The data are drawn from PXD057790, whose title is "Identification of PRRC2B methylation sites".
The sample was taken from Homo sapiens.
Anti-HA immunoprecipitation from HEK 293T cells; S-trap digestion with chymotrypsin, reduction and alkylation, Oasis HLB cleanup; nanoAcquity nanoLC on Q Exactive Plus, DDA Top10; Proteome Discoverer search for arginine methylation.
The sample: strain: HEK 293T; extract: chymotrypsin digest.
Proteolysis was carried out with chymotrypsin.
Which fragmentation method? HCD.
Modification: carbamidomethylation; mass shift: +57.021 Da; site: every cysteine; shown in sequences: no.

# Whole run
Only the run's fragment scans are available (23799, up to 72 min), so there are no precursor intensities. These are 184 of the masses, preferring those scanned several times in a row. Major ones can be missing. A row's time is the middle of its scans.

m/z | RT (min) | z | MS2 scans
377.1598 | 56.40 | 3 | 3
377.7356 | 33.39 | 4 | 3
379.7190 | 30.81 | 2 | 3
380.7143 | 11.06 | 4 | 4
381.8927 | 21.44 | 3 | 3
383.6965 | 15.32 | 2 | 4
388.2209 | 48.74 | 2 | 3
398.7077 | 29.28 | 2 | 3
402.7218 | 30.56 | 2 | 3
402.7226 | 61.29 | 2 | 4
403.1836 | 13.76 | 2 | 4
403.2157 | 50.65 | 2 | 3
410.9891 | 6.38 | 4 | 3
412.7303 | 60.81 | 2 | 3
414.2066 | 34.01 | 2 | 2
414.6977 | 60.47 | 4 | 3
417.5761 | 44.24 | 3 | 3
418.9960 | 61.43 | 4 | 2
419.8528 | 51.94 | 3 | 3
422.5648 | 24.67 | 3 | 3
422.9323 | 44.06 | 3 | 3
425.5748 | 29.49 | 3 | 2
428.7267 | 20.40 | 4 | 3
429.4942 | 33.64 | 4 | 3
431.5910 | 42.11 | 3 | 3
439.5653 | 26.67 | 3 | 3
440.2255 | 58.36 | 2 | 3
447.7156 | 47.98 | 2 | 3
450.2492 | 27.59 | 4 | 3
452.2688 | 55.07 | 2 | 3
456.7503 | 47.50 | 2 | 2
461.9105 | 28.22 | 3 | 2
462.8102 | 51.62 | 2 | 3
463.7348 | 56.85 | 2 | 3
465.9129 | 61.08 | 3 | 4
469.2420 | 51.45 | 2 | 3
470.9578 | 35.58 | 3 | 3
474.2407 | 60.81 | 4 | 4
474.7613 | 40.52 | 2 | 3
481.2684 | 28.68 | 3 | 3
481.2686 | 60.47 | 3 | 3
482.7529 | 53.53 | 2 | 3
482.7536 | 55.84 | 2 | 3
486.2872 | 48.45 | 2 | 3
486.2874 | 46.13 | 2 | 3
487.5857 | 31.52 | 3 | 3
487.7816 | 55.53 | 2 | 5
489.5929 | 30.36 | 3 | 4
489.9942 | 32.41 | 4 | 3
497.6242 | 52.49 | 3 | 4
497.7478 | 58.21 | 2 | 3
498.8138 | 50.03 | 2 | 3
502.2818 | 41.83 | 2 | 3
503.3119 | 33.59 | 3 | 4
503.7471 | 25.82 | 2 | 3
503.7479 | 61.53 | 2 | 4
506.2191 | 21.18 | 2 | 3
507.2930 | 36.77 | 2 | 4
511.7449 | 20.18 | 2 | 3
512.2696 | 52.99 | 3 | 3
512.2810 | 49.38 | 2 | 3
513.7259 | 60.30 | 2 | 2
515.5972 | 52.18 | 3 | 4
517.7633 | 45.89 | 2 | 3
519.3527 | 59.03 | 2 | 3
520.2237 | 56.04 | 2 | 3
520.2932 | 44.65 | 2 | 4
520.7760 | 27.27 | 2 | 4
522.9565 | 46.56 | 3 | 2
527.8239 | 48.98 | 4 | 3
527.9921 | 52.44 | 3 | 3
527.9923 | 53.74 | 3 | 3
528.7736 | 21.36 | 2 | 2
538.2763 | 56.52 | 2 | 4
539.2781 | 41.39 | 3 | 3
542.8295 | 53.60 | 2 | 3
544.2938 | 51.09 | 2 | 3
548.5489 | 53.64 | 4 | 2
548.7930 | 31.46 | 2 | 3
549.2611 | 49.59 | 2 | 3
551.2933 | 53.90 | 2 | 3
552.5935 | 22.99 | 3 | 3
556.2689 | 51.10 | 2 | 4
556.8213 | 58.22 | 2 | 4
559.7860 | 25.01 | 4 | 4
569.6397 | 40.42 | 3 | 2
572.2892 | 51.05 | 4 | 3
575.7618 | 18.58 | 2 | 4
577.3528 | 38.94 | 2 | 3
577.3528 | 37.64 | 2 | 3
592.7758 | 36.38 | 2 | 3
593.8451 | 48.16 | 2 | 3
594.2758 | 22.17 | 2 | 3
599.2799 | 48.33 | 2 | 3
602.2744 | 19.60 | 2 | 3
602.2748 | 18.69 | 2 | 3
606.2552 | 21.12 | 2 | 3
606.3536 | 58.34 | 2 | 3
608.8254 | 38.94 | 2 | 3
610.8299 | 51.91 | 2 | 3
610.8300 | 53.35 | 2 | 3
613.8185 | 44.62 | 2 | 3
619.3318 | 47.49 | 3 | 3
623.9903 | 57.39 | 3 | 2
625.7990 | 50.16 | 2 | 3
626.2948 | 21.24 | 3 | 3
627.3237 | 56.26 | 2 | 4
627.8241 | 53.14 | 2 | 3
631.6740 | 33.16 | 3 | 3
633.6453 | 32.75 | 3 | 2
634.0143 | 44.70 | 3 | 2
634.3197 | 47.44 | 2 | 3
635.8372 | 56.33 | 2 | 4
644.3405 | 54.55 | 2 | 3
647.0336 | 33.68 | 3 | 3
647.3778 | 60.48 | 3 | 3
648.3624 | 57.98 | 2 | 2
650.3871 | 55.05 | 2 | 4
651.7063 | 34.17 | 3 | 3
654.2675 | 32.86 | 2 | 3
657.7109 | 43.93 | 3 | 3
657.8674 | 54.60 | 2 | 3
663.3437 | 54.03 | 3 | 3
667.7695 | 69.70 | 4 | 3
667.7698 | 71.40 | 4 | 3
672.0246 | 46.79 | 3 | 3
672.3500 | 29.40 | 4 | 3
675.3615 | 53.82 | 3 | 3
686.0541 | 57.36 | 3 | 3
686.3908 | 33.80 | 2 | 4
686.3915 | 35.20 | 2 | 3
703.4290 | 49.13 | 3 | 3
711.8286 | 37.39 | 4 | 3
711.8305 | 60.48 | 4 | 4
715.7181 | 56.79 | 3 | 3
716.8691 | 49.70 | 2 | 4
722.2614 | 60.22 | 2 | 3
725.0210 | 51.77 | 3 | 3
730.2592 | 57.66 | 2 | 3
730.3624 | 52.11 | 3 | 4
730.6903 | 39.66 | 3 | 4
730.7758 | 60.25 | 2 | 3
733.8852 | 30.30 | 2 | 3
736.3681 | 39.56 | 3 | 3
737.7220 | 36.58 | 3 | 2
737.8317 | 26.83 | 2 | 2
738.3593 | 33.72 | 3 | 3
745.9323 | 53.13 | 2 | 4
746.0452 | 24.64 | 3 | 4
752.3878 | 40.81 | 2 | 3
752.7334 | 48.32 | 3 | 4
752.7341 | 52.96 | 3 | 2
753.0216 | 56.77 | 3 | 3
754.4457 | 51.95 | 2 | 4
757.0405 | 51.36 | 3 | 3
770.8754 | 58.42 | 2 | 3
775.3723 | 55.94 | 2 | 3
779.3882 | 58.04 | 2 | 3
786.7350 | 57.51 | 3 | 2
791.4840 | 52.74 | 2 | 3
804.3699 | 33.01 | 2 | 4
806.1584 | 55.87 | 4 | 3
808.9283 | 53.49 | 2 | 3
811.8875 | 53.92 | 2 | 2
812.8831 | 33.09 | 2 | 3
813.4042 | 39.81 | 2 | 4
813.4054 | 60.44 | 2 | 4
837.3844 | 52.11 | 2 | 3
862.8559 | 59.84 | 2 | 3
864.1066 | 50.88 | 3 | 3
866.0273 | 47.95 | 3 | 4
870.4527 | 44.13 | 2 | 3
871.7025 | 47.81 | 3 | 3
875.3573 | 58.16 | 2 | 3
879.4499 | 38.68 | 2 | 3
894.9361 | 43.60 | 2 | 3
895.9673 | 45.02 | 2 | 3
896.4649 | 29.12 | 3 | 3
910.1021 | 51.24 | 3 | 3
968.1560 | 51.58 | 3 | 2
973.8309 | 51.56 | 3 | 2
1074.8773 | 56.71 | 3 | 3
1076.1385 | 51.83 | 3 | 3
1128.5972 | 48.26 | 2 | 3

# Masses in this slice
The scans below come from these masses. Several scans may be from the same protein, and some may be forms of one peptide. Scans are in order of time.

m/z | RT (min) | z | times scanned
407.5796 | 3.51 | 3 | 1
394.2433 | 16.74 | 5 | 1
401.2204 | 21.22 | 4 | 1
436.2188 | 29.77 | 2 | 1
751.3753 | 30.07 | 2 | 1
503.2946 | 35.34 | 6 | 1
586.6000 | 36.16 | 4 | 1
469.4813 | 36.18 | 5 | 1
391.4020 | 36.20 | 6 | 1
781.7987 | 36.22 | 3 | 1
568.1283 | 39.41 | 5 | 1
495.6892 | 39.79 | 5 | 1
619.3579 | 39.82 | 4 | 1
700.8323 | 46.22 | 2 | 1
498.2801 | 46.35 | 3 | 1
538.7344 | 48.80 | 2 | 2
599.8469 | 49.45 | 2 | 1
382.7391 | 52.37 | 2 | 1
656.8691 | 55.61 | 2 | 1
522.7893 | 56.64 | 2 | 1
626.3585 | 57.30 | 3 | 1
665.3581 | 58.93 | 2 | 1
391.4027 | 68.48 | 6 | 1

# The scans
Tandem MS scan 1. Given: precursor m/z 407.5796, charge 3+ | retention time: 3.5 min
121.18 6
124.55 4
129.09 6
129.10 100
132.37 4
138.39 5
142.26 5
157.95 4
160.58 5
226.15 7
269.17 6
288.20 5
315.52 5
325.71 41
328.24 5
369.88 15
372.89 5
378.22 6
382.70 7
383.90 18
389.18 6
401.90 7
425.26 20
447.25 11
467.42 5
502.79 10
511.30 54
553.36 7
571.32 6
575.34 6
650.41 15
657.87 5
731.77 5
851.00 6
Peak identities:
288.20	y2
425.26	y3
553.36	y4
650.41	y5
325.71	y5^2+
447.25	y7^2+
511.30	y8^2+
575.34	y9^2+
383.90	y9^3+
571.32	b5
502.79	y8-NH3^2+
401.90	precursor-NH3^3+
226.15	internal PK
Peptide: AKKNEPKHRL, 0.99
Source protein: Small ribosomal subunit protein eS24 (RPS24, P62847)

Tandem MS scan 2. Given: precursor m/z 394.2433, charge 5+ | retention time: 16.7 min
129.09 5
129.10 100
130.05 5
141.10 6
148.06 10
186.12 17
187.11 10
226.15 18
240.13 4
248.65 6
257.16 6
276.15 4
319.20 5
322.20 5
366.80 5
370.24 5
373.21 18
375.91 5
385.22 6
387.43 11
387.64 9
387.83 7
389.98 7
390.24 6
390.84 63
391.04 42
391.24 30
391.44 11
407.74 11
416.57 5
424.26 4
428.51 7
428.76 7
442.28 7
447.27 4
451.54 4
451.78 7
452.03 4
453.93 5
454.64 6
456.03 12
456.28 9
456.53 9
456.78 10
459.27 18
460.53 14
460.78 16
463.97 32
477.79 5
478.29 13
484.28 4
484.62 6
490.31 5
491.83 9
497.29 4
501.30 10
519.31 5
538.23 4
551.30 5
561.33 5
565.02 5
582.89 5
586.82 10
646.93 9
Peak identities:
148.06	y1
276.15	y2
373.21	y3
187.11	y3^2+
501.30	y4
407.74	y8^2+
129.10	b2^2+
130.05	y1-H2O
519.31	b10-NH3^2+
390.84	precursor-NH3^5+
257.16	internal AGK
391.04	precursor-NH3^5+ iso1
391.24	precursor-NH3^5+ iso2
391.44	precursor-NH3^5+ iso3
Peptide: KKVRGTAKANVGAGKKPKE, 0.90
Source protein: Small ribosomal subunit protein eS24 (RPS24, P62847)

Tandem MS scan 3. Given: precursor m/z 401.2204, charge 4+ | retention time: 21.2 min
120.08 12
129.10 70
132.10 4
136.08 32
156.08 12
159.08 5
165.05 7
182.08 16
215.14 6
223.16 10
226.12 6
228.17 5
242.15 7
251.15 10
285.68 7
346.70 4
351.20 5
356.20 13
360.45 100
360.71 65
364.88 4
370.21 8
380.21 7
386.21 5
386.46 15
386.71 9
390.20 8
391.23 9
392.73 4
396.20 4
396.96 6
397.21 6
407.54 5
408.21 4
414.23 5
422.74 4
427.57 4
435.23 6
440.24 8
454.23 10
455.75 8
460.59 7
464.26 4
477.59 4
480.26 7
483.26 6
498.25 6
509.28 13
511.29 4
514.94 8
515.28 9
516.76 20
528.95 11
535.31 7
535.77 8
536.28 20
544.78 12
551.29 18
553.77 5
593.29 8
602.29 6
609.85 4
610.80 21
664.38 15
Peak identities:
182.08	y1
536.28	y4
346.70	y5^2+
516.76	y8^2+
285.68	b5^2+
391.23	b7^2+
455.75	b8^2+
356.20	b9^3+
440.24	b4-NH3
396.96	precursor-NH3^4+
136.08	imm. Y
397.21	precursor-NH3^4+ iso1
Peptide: RSRGIPNERPTRY, 0.90
Source protein: Enhancer of mRNA-decapping protein 3 (EDC3, Q96F86)

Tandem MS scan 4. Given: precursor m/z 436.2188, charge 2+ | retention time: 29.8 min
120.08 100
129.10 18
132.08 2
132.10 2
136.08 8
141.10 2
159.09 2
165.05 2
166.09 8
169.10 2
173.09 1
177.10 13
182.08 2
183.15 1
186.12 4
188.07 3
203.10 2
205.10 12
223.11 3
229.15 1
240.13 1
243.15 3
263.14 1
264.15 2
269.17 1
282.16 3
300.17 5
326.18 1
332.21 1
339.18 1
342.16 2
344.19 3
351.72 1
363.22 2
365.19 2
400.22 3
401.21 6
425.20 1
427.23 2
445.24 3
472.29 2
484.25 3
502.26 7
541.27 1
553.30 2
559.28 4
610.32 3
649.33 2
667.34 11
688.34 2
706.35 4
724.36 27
Peak identities:
166.09	y1
223.11	y2
425.20	y4
553.30	y5
610.32	y6
667.34	y7
724.36	y8
205.10	b2
649.33	b7
706.35	b8
688.34	b8-H2O
177.10	a2
186.12	internal GK
203.10	internal TT
243.15	internal GGK
300.17	internal GGGK
344.19	internal GGKT
120.08	imm. F
Peptide: FGGGKTTGF, 0.99
Source protein: Small ribosomal subunit protein eS24 (RPS24, P62847)

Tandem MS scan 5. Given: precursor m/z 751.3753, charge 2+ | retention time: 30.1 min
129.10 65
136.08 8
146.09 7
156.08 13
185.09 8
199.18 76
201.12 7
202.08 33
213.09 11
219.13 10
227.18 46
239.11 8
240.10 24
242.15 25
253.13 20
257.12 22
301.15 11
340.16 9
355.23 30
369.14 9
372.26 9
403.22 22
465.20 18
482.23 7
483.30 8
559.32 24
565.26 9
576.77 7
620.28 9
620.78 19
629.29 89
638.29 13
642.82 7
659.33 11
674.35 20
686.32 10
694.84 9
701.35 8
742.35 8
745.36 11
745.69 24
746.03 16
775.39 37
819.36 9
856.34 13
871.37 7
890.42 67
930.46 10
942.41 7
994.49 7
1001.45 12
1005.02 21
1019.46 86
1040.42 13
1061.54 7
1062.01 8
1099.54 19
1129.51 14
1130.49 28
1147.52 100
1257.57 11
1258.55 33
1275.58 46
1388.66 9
Peak identities: none
Peptide: unidentified

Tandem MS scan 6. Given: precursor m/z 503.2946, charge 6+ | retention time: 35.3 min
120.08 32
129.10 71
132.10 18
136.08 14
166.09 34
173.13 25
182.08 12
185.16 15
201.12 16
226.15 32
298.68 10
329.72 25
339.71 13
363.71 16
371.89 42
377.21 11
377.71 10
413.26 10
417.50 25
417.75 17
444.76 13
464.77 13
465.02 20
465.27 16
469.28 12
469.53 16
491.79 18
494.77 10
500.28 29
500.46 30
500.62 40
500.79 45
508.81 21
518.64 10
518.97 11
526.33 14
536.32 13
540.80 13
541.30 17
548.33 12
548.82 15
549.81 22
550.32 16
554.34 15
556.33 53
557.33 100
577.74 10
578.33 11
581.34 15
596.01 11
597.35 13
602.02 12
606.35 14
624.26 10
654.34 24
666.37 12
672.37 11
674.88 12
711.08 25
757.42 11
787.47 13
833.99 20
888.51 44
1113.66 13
Peak identities:
132.10	y1
329.72	y5^2+
787.47	y6
888.51	y7
444.76	y7^2+
508.81	y8^2+
1113.66	y9
557.33	y9^2+
371.89	y9^3+
833.99	y15^2+
556.33	y15^3+
602.02	y16^3+
711.08	y19^3+
413.26	b3
672.37	b5
549.81	b9^2+
606.35	b10^2+
674.88	b11^2+
548.33	y9-H2O^2+
548.82	y9-NH3^2+
377.21	b6-H2O^2+
377.71	b6-NH3^2+
540.80	b9-H2O^2+
541.30	b9-NH3^2+
597.35	b10-H2O^2+
666.37	b11-NH3^2+
500.46	precursor-NH3^6+
173.13	internal TV-CO
201.12	internal TV
226.15	internal PK
500.28	internal TEIR
500.62	precursor-NH3^6+ iso1
500.79	precursor-NH3^6+ iso2
Peptide: QRKQMVIDVLHPGKATVPKTEIREKL, 0.90
Source protein: Small ribosomal subunit protein eS24 (RPS24, P62847)

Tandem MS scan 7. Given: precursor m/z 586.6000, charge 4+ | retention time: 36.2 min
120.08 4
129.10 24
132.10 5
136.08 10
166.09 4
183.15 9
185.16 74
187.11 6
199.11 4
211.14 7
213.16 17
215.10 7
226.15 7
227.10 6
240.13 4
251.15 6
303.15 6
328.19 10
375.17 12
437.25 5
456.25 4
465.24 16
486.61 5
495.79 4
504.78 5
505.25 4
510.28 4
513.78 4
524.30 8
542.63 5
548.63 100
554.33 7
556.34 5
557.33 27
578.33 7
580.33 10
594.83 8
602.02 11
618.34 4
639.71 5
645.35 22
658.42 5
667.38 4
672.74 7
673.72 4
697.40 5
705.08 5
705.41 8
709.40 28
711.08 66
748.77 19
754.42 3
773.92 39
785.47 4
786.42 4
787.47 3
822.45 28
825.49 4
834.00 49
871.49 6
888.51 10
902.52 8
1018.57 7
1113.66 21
Compared with scan 6, the neutral mass is about 671.35 Da lighter. The peaks in common include that scan's y6, y7, y9, y9^2+, y15^2+, y15^3+, y16^3+ and y19^3+.
Peak identities:
132.10	y1
658.42	y5
787.47	y6
888.51	y7
1113.66	y9
557.33	y9^2+
785.47	y14^2+
834.00	y15^2+
556.34	y15^3+
902.52	y16^2+
602.02	y16^3+
639.71	y17^3+
672.74	y18^3+
711.08	y19^3+
748.77	y20^3+
213.16	b2
328.19	b3
871.49	y7-NH3
825.49	y15-NH3^2+
185.16	a2
187.11	internal DV-CO
215.10	internal DV
226.15	internal PK
251.15	internal LH
465.24	internal DVLH
554.33	internal PGKATV
Peptide: VIDVLHPGKATVPKTEIREKL, 0.99
Source protein: Small ribosomal subunit protein eS24 (RPS24, P62847)

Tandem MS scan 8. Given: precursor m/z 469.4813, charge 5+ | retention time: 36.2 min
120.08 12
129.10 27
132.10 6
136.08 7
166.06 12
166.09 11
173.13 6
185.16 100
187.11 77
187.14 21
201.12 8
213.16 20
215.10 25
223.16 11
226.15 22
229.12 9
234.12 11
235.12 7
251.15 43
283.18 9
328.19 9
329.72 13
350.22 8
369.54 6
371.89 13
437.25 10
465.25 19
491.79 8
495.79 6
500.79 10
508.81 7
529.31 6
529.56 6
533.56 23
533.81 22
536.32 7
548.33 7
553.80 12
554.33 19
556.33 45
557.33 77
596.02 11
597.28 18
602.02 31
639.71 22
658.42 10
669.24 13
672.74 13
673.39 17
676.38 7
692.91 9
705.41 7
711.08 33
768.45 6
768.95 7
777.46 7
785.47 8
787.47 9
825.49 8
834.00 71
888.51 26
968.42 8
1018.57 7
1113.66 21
Same neutral mass as scan 7, in a different charge state and at about the same time. The peaks in common include scan 7's y9^2+, y14^2+, y15^2+, y15^3+, y16^3+, y17^3+, y18^3+ and y19^3+.
Peak identities:
132.10	y1
658.42	y5
329.72	y5^2+
787.47	y6
888.51	y7
508.81	y8^2+
1113.66	y9
557.33	y9^2+
371.89	y9^3+
692.91	y12^2+
785.47	y14^2+
834.00	y15^2+
556.33	y15^3+
602.02	y16^3+
639.71	y17^3+
672.74	y18^3+
711.08	y19^3+
213.16	b2
328.19	b3
548.33	y9-H2O^2+
825.49	y15-NH3^2+
185.16	a2
173.13	internal TV-CO
187.11	internal DV-CO
201.12	internal TV
215.10	internal DV
223.16	internal LH-CO
226.15	internal PK
229.12	internal ID
235.12	internal HP
251.15	internal LH
283.18	internal PGK
350.22	internal VLH
465.25	internal DVLH
Peptide: VIDVLHPGKATVPKTEIREKL, 0.99
Source protein: Small ribosomal subunit protein eS24 (RPS24, P62847)

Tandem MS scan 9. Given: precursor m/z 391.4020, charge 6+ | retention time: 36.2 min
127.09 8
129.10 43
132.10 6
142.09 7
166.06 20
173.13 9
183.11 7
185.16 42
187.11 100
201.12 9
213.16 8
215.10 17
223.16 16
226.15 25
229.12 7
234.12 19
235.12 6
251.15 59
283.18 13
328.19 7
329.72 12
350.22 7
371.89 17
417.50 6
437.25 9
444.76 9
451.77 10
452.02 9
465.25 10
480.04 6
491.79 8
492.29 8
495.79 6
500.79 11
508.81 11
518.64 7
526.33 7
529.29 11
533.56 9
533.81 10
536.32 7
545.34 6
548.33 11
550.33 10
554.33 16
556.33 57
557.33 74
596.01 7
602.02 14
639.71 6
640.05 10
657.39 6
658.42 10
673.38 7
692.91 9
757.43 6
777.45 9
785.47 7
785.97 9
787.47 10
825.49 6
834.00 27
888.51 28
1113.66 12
Same neutral mass as scan 8, at another charge and at about the same time. Recurring here: that scan's y9^2+, y9^3+, y12^2+, y14^2+, y15^2+, y15^3+, y16^3+ and y17^3+.
Peak identities:
132.10	y1
545.34	y4
658.42	y5
329.72	y5^2+
787.47	y6
888.51	y7
444.76	y7^2+
508.81	y8^2+
1113.66	y9
557.33	y9^2+
371.89	y9^3+
657.39	y11^2+
692.91	y12^2+
785.47	y14^2+
834.00	y15^2+
556.33	y15^3+
602.02	y16^3+
639.71	y17^3+
213.16	b2
328.19	b3
548.33	y9-H2O^2+
825.49	y15-NH3^2+
185.16	a2
173.13	internal TV-CO
183.11	internal TV-H2O
187.11	internal DV-CO
201.12	internal TV
215.10	internal DV
223.16	internal LH-CO
226.15	internal PK
229.12	internal ID
235.12	internal HP
251.15	internal LH
283.18	internal PGK
350.22	internal VLH
465.25	internal DVLH
554.33	internal PGKATV
640.05	y17^3+ iso1
785.97	y14^2+ iso1
Peptide: VIDVLHPGKATVPKTEIREKL, 0.99
Source protein: Small ribosomal subunit protein eS24 (RPS24, P62847)

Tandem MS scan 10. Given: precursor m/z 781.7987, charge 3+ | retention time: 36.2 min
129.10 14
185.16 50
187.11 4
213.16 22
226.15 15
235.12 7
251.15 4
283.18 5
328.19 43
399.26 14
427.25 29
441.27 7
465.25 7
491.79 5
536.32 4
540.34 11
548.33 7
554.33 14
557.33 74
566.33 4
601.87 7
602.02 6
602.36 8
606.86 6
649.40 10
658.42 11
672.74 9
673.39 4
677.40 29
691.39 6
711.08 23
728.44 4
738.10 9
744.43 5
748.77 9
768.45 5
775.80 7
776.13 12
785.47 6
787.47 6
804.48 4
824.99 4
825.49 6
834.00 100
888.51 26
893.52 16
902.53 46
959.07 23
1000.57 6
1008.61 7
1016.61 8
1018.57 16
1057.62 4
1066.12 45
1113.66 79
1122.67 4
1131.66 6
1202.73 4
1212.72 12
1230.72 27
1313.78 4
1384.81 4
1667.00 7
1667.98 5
The same neutral mass as scan 7, at another charge and at about the same time. The peaks in common include scan 7's y9, y9^2+, y14^2+, y15^2+, y16^2+, y18^3+, y19^3+ and y20^3+.
Peak identities:
658.42	y5
787.47	y6
888.51	y7
1016.61	y8
1113.66	y9
557.33	y9^2+
606.86	y10^2+
1313.78	y11
1384.81	y12
785.47	y14^2+
1667.00	y15
834.00	y15^2+
902.53	y16^2+
959.07	y17^2+
1008.61	y18^2+
672.74	y18^3+
1066.12	y19^2+
711.08	y19^3+
1122.67	y20^2+
748.77	y20^3+
213.16	b2
328.19	b3
427.25	b4
540.34	b5
677.40	b6
1131.66	b11
566.33	b11^2+
1230.72	b12
728.44	b14^2+
548.33	y9-H2O^2+
824.99	y15-H2O^2+
893.52	y16-H2O^2+
185.16	a2
399.26	a4
649.40	a6
1202.73	a12
775.80	precursor-H2O^3+
776.13	precursor-NH3^3+
226.15	internal PK
235.12	internal HP
251.15	internal LH
283.18	internal PGK
441.27	internal IDVL
465.25	internal DVLH
554.33	internal PGKATV
825.49	y15-H2O^2+ iso1
Peptide: VIDVLHPGKATVPKTEIREKL, 0.99
Source protein: Small ribosomal subunit protein eS24 (RPS24, P62847)

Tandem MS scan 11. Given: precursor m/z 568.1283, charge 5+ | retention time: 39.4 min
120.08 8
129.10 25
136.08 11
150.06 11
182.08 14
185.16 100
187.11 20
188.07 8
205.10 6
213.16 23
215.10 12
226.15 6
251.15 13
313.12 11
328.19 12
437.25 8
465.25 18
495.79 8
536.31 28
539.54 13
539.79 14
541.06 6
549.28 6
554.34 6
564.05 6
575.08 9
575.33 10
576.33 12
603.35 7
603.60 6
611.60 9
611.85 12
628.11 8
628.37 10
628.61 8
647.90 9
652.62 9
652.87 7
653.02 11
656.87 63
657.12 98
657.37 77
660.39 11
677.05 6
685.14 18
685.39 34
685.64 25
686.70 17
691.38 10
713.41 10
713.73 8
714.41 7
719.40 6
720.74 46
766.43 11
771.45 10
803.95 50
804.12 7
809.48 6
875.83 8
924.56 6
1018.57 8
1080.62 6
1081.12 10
Compared with scan 10, the neutral mass is about 493.23 Da heavier. Shared peaks include scan 10's b2 and b3. Moved by the same mass, divided by the ion's charge: that scan's y9^2+ to 803.95 (y13^2+ here), y15^2+ to 1080.62 (y19^2+ here).
Peak identities:
182.08	y1
313.12	y2
576.33	y9^2+
691.38	y11^2+
803.95	y13^2+
536.31	y13^3+
1080.62	y19^2+
720.74	y19^3+
766.43	y20^3+
804.12	y21^3+
213.16	b2
328.19	b3
185.16	a2
465.25	internal DVLH
136.08	imm. Y
1081.12	y19^2+ iso1
Peptide: VIDVLHPGKATVPKTEIREKLAKMY, 0.90
Source protein: Small ribosomal subunit protein eS24 (RPS24, P62847)

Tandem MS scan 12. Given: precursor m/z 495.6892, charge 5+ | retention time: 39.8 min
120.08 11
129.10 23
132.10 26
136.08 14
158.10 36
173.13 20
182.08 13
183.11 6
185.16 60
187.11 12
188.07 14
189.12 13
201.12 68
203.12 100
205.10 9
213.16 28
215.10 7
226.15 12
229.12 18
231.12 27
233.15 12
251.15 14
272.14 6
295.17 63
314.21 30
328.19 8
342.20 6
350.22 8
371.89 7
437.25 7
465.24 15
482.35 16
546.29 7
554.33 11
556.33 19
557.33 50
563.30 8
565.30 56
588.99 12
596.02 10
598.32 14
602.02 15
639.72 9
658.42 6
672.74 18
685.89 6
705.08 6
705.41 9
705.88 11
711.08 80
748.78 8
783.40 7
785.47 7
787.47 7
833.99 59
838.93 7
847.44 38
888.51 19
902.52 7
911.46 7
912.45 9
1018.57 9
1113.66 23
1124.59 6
Against scan 10, this peptide measures about 131.04 Da heavier. Recurring here: scan 10's y9, y9^2+, y14^2+, y15^2+, y16^2+, y18^3+, y19^3+ and y20^3+.
Peak identities:
132.10	y1
658.42	y5
787.47	y6
888.51	y7
1113.66	y9
557.33	y9^2+
371.89	y9^3+
785.47	y14^2+
833.99	y15^2+
556.33	y15^3+
902.52	y16^2+
602.02	y16^3+
639.72	y17^3+
672.74	y18^3+
711.08	y19^3+
748.78	y20^3+
231.12	b2
203.12	a2
328.19	internal VID
350.22	internal VLH
465.24	internal DVLH
554.33	internal PGKATV
Peptide: MVIDVLHPGKATVPKTEIREKL, 0.99
Source protein: Small ribosomal subunit protein eS24 (RPS24, P62847)

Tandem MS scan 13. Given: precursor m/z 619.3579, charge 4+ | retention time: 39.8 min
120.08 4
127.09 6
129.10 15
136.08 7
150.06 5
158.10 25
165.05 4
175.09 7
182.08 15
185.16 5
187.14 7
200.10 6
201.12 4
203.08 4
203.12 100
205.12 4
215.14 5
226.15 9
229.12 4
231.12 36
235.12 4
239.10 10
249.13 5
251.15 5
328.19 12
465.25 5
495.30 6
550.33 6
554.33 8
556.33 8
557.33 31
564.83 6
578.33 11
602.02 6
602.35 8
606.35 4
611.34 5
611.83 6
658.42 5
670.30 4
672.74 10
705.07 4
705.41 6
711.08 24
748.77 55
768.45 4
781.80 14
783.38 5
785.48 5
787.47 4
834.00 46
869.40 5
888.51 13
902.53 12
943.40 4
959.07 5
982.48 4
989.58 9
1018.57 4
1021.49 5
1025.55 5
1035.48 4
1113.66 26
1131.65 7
The same neutral mass as scan 12, at another charge and at about the same time. Shared peaks include that scan's y14^2+, y15^2+, y15^3+, y16^2+, y16^3+, y18^3+, y19^3+ and y20^3+.
Peak identities:
658.42	y5
787.47	y6
888.51	y7
1113.66	y9
557.33	y9^2+
785.48	y14^2+
834.00	y15^2+
556.33	y15^3+
902.53	y16^2+
602.02	y16^3+
959.07	y17^2+
672.74	y18^3+
711.08	y19^3+
748.77	y20^3+
781.80	y21^3+
231.12	b2
203.12	a2
201.12	internal TV
226.15	internal PK
229.12	internal ID
235.12	internal HP
251.15	internal LH
328.19	internal VID
465.25	internal DVLH
554.33	internal PGKATV
602.35	y16^3+ iso1
Peptide: MVIDVLHPGKATVPKTEIREKL, 0.99
Source protein: Small ribosomal subunit protein eS24 (RPS24, P62847)

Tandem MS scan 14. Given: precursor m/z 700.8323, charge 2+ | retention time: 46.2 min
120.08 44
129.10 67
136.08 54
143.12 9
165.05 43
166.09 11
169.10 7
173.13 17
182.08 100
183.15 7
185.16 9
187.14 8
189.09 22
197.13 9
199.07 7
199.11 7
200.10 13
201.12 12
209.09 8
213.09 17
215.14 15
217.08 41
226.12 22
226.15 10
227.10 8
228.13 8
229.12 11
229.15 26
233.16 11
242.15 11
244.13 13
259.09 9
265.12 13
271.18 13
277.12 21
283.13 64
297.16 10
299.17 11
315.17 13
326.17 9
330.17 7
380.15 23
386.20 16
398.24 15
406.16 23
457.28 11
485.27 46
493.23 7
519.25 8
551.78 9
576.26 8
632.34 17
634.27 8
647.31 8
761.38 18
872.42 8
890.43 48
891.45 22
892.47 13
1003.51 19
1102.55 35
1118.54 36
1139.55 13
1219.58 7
Peak identities:
182.08	y1
283.13	y2
244.13	b2
315.17	b3
386.20	b4
485.27	b5
632.34	b6
761.38	b7
890.43	b8
1003.51	b9
1118.54	b10
1219.58	b11
265.12	y2-H2O
380.15	y3-H2O
493.23	y4-H2O
226.12	b2-H2O
227.10	b2-NH3
297.16	b3-H2O
872.42	b8-H2O
457.28	a5
189.09	internal DT-CO
199.07	internal DT-H2O
201.12	internal ID-CO
217.08	internal DT
229.12	internal ID
242.15	internal AAV
259.09	internal EE
271.18	internal KAA
277.12	internal FE
330.17	internal IDT
406.16	internal FEE
519.25	internal FEEI
120.08	imm. F
136.08	imm. Y
Peptide: DKAAVFEEIDTY, 0.99
Source protein: Enhancer of mRNA-decapping protein 3 (EDC3, Q96F86)

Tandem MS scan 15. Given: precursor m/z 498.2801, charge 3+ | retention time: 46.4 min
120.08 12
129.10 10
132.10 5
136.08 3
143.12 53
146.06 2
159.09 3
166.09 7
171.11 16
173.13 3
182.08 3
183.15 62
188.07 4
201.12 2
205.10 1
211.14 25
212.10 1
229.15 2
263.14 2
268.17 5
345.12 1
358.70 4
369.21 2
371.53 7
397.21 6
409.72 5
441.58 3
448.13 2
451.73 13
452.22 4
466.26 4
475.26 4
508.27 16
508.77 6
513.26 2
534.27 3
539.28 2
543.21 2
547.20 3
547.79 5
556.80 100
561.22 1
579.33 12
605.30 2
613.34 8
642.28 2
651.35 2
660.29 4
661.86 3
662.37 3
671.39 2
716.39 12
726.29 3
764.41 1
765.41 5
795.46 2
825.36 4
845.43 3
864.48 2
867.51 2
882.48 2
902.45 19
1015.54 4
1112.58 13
Peak identities:
182.08	y1
579.33	y5
716.39	y6
358.70	y6^2+
845.43	y7
902.45	y8
451.73	y8^2+
1015.54	y9
508.27	y9^2+
1112.58	y10
556.80	y10^2+
613.34	y11^2+
661.86	y12^2+
441.58	y12^3+
171.11	b2
268.17	b3
547.79	y10-H2O^2+
143.12	a2
183.15	internal LP-CO
211.14	internal LP
397.21	internal PLGE
534.27	internal PLGEH
605.30	internal PLGEHA
136.08	imm. Y
Peptide: GLPLPLGEHAGRIY, 0.99
Source protein: Enhancer of mRNA-decapping protein 3 (EDC3, Q96F86)

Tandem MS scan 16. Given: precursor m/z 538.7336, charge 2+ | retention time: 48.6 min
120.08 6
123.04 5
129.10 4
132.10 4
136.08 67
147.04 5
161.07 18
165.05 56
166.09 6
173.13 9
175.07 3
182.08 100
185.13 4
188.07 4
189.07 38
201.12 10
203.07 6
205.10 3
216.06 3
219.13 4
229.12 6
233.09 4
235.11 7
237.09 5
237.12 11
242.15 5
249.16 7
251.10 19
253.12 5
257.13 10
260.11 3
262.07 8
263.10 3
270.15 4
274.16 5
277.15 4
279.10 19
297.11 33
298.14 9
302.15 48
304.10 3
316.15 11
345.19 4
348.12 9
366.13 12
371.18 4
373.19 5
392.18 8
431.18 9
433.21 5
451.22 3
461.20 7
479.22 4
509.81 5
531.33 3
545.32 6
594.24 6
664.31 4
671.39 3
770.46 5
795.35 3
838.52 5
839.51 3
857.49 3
Peak identities:
182.08	y1
297.11	y2
189.07	b2
302.15	b3
279.10	y2-H2O
392.18	y3-H2O
479.22	y4-H2O
594.24	y5-H2O
161.07	a2
274.16	a3
173.13	internal SL-CO
175.07	internal DS-CO
201.12	internal SL
203.07	internal DS
229.12	internal LD
249.16	internal IY-CO
277.15	internal IY
298.14	internal DSL-H2O
316.15	internal DSL
348.12	internal YDS-H2O
366.13	internal YDS
431.18	internal DSLD
136.08	imm. Y
Peptide: GMIYDSLDY, 0.75
Source protein: Small ribosomal subunit protein eS24 (RPS24, P62847), if the peptide is right

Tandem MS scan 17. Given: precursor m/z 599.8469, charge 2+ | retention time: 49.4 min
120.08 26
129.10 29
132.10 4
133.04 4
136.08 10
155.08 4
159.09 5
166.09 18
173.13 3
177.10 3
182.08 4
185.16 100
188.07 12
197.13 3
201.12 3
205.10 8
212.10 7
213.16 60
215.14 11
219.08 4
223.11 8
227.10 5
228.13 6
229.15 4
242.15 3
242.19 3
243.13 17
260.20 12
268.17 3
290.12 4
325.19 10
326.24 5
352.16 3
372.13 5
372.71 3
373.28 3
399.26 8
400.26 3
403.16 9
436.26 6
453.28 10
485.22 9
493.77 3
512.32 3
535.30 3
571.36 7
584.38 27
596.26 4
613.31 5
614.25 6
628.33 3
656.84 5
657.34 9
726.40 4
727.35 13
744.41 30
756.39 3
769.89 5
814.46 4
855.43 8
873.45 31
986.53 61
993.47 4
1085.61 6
Peak identities:
132.10	y1
260.20	y2
373.28	y3
584.38	y5
744.41	y6
372.71	y6^2+
873.45	y7
986.53	y8
493.77	y8^2+
1085.61	y9
213.16	b2
326.24	b3
242.19	y2-H2O
855.43	y7-H2O
185.16	a2
212.10	internal PN
215.14	internal LE-CO
228.13	internal NL
243.13	internal LE
325.19	internal PNL
372.13	internal CPN
403.16	internal LEC
453.28	internal PNLK
485.22	internal CPNL
133.04	imm. C(cam)
Peptide: LVLECPNLKL, 0.99
Source protein: Oligosaccharyltransferase complex subunit OSTC (OSTC, Q9NRP0)

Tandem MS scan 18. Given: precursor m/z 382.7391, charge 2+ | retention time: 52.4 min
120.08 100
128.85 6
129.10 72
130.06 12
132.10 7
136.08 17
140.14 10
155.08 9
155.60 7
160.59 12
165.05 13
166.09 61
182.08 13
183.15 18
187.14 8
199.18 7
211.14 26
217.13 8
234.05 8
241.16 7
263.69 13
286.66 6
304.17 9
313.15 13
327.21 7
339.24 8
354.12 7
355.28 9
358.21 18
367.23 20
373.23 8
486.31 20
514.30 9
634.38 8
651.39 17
Peak identities: none
Peptide: no peptide assigned

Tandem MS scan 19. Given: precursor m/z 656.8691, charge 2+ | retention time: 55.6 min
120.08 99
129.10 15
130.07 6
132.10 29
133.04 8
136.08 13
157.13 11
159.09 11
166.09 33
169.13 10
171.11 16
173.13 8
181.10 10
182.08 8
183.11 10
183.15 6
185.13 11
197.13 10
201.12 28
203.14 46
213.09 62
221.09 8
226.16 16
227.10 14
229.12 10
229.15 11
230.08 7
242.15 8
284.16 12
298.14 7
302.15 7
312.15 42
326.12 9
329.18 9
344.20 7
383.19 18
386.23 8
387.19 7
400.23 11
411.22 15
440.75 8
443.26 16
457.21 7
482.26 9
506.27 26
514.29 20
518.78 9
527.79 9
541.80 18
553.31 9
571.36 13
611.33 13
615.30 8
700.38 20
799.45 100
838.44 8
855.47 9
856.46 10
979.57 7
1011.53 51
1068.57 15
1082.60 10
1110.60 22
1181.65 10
Peak identities:
132.10	y1
203.14	y2
514.29	y5
700.38	b6
799.45	b7
400.23	b7^2+
1011.53	b9
506.27	b9^2+
1110.60	b10
1181.65	b11
185.13	y2-H2O
169.13	internal PV-CO
171.11	internal VA
197.13	internal PV
213.09	internal PD
226.16	internal PK
312.15	internal VPD
344.20	internal PVF
383.19	internal PDVA
411.22	internal VPDV
443.26	internal PVFV
120.08	imm. F
Peptide: MPKPVFVPDVAL, 0.95
Source protein: Protein O-linked-mannose beta-1,4-N-acetylglucosaminyltransferase 2 (POMGNT2, Q8NAT1)

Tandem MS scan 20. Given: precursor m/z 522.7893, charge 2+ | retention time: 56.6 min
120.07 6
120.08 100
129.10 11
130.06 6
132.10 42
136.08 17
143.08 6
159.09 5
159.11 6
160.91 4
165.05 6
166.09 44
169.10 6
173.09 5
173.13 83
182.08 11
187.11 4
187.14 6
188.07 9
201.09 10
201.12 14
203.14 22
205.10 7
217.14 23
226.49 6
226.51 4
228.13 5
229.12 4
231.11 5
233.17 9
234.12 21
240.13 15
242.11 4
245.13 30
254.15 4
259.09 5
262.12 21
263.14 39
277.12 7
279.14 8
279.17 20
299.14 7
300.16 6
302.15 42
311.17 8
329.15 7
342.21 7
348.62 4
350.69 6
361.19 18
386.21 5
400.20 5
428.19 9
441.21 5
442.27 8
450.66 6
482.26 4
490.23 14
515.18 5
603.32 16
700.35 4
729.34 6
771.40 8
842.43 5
Peak identities:
132.10	y1
203.14	y2
442.27	y5
262.12	b2
361.19	b3
490.23	b4
603.32	b5
771.40	b7
842.43	b8
234.12	a2
240.13	internal PAA
311.17	internal PAAA
120.08	imm. F
Peptide: NFVELPAAAL, 0.99
Source protein: Protein O-linked-mannose beta-1,4-N-acetylglucosaminyltransferase 2 (POMGNT2, Q8NAT1)

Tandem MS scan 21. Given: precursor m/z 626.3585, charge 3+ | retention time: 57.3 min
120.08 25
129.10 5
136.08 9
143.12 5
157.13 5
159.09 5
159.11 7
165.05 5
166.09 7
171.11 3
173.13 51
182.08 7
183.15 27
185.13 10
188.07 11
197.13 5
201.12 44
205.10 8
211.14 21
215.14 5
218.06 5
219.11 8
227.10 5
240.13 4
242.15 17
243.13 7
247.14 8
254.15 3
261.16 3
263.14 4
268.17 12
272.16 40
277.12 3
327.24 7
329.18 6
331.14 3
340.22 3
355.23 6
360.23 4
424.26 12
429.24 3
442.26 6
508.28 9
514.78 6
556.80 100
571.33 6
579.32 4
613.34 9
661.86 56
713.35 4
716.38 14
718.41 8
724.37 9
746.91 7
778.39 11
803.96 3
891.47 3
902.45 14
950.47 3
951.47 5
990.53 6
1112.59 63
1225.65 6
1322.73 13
Against scan 15, this peptide measures about 384.24 Da heavier. The peaks in common include scan 15's y1, y5, y6, y8, y10, y10^2+, y11^2+ and y12^2+.
Peak identities:
182.08	y1
508.28	y4
579.32	y5
716.38	y6
902.45	y8
1112.59	y10
556.80	y10^2+
613.34	y11^2+
1322.73	y12
661.86	y12^2+
718.41	y13^2+
201.12	b2
272.16	b3
254.15	b3-H2O
424.26	b5-H2O
173.13	a2
143.12	internal LG-CO
157.13	internal LA-CO
171.11	internal LG
183.15	internal LP-CO
185.13	internal LA
211.14	internal LP
242.15	internal ALG
268.17	internal GLP
355.23	internal LALG
136.08	imm. Y
Peptide: SLALGLPLPLGEHAGRIY, 0.99
Source protein: Enhancer of mRNA-decapping protein 3 (EDC3, Q96F86)

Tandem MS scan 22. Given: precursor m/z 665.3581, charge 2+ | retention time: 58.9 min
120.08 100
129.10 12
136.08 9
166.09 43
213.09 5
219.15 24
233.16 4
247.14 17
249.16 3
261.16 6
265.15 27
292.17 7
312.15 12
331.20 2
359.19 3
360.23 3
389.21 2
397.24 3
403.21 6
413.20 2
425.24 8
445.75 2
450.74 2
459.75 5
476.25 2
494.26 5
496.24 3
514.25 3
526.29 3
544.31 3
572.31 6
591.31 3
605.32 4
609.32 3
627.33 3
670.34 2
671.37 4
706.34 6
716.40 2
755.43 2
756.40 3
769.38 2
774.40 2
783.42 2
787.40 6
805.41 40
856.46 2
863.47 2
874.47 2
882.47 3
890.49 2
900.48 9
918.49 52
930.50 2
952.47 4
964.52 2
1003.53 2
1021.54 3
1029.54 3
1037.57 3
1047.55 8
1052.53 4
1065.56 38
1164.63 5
Peak identities:
166.09	y1
265.15	y2
292.17	b2
494.26	b4
591.31	b5
706.34	b6
805.41	b7
403.21	b7^2+
918.49	b8
459.75	b8^2+
1065.56	b9
1164.63	b10
247.14	y2-H2O
476.25	b4-H2O
787.40	b7-H2O
900.48	b8-H2O
450.74	b8-H2O^2+
1047.55	b9-H2O
890.49	a8
1037.57	a9
213.09	internal PD
233.16	internal IF-CO
261.16	internal IF
312.15	internal PDV
331.20	internal KTT
360.23	internal VIF
413.20	internal TPDV
425.24	internal PDVI
572.31	internal PDVIF
671.37	internal PDVIFV
120.08	imm. F
136.08	imm. Y
Peptide: YKTTPDVIFVF, 0.98
Source protein: Small ribosomal subunit protein eS24 (RPS24, P62847)

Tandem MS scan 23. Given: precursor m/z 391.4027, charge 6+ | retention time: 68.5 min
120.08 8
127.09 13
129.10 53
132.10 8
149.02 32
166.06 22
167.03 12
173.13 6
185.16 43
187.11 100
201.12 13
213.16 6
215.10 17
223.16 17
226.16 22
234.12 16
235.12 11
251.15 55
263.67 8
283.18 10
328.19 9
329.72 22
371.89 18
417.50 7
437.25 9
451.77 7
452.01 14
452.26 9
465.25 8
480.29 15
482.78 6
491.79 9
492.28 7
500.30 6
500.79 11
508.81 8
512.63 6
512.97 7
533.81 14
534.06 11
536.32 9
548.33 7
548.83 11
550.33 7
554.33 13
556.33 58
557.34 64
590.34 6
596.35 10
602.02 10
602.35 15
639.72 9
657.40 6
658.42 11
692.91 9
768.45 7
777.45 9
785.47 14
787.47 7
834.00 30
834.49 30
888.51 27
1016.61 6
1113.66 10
The same neutral mass as scan 7, at another charge, but 32 min later. Shared peaks include that scan's y7, y9, y9^2+, y14^2+, y15^2+, y15^3+, y16^3+ and y17^3+.
Peak identities:
132.10	y1
658.42	y5
329.72	y5^2+
787.47	y6
888.51	y7
1016.61	y8
508.81	y8^2+
1113.66	y9
557.34	y9^2+
371.89	y9^3+
657.40	y11^2+
692.91	y12^2+
785.47	y14^2+
834.00	y15^2+
556.33	y15^3+
602.02	y16^3+
639.72	y17^3+
213.16	b2
328.19	b3
480.29	b9^2+
500.30	y8-NH3^2+
548.33	y9-H2O^2+
548.83	y9-NH3^2+
185.16	a2
173.13	internal TV-CO
187.11	internal DV-CO
201.12	internal TV
215.10	internal DV
223.16	internal LH-CO
226.16	internal PK
235.12	internal HP
251.15	internal LH
283.18	internal PGK
465.25	internal DVLH
554.33	internal PGKATV
602.35	y16^3+ iso1
Peptide: VIDVLHPGKATVPKTEIREKL, 0.99
Source protein: Small ribosomal subunit protein eS24 (RPS24, P62847)

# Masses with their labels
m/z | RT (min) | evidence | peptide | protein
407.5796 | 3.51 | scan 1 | AKKNEPKHRL | RPS24
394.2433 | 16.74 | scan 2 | KKVRGTAKANVGAGKKPKE | RPS24
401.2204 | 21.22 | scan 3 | RSRGIPNERPTRY | EDC3
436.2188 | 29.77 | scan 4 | FGGGKTTGF | RPS24
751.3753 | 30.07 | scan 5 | unknown | -
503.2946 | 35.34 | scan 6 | QRKQMVIDVLHPGKATVPKTEIREKL | RPS24
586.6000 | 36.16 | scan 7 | VIDVLHPGKATVPKTEIREKL | RPS24
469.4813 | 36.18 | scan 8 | VIDVLHPGKATVPKTEIREKL | RPS24
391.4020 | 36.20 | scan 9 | VIDVLHPGKATVPKTEIREKL | RPS24
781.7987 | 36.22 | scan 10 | VIDVLHPGKATVPKTEIREKL | RPS24
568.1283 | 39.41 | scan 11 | VIDVLHPGKATVPKTEIREKLAKMY | RPS24
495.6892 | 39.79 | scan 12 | MVIDVLHPGKATVPKTEIREKL | RPS24
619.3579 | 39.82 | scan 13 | MVIDVLHPGKATVPKTEIREKL | RPS24
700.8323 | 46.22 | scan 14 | DKAAVFEEIDTY | EDC3
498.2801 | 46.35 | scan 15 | GLPLPLGEHAGRIY | EDC3
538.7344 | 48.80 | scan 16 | GMIYDSLDY (uncertain) | RPS24, if the peptide is right
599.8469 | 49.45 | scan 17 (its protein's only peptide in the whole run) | LVLECPNLKL | OSTC (rests on one peptide)
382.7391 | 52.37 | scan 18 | unknown | -
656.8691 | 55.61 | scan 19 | MPKPVFVPDVAL | POMGNT2
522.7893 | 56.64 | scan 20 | NFVELPAAAL | POMGNT2
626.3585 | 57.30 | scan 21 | SLALGLPLPLGEHAGRIY | EDC3
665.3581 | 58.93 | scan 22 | YKTTPDVIFVF | RPS24
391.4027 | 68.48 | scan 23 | VIDVLHPGKATVPKTEIREKL | RPS24

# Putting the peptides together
- Scans 1, 2, 4, 6, 7, 8, 9, 10, 11, 12, 13, 22 and 23: 8 peptides of Small ribosomal subunit protein eS24 (RPS24, P62847). These scans cover residues 19-58, 64-72, 82-91 and 115-133 of its 133 residues. Scan 16 may belong here too.
- Scans 3, 14, 15 and 21: 4 peptides of Enhancer of mRNA-decapping protein 3 (EDC3, Q96F86). These scans cover residues 214-225, 232-244 and 458-475 of its 508 residues.
- Scans 19 and 20: 2 peptides of Protein O-linked-mannose beta-1,4-N-acetylglucosaminyltransferase 2 (POMGNT2, Q8NAT1). These scans cover residues 131-140 and 143-154 of its 580 residues.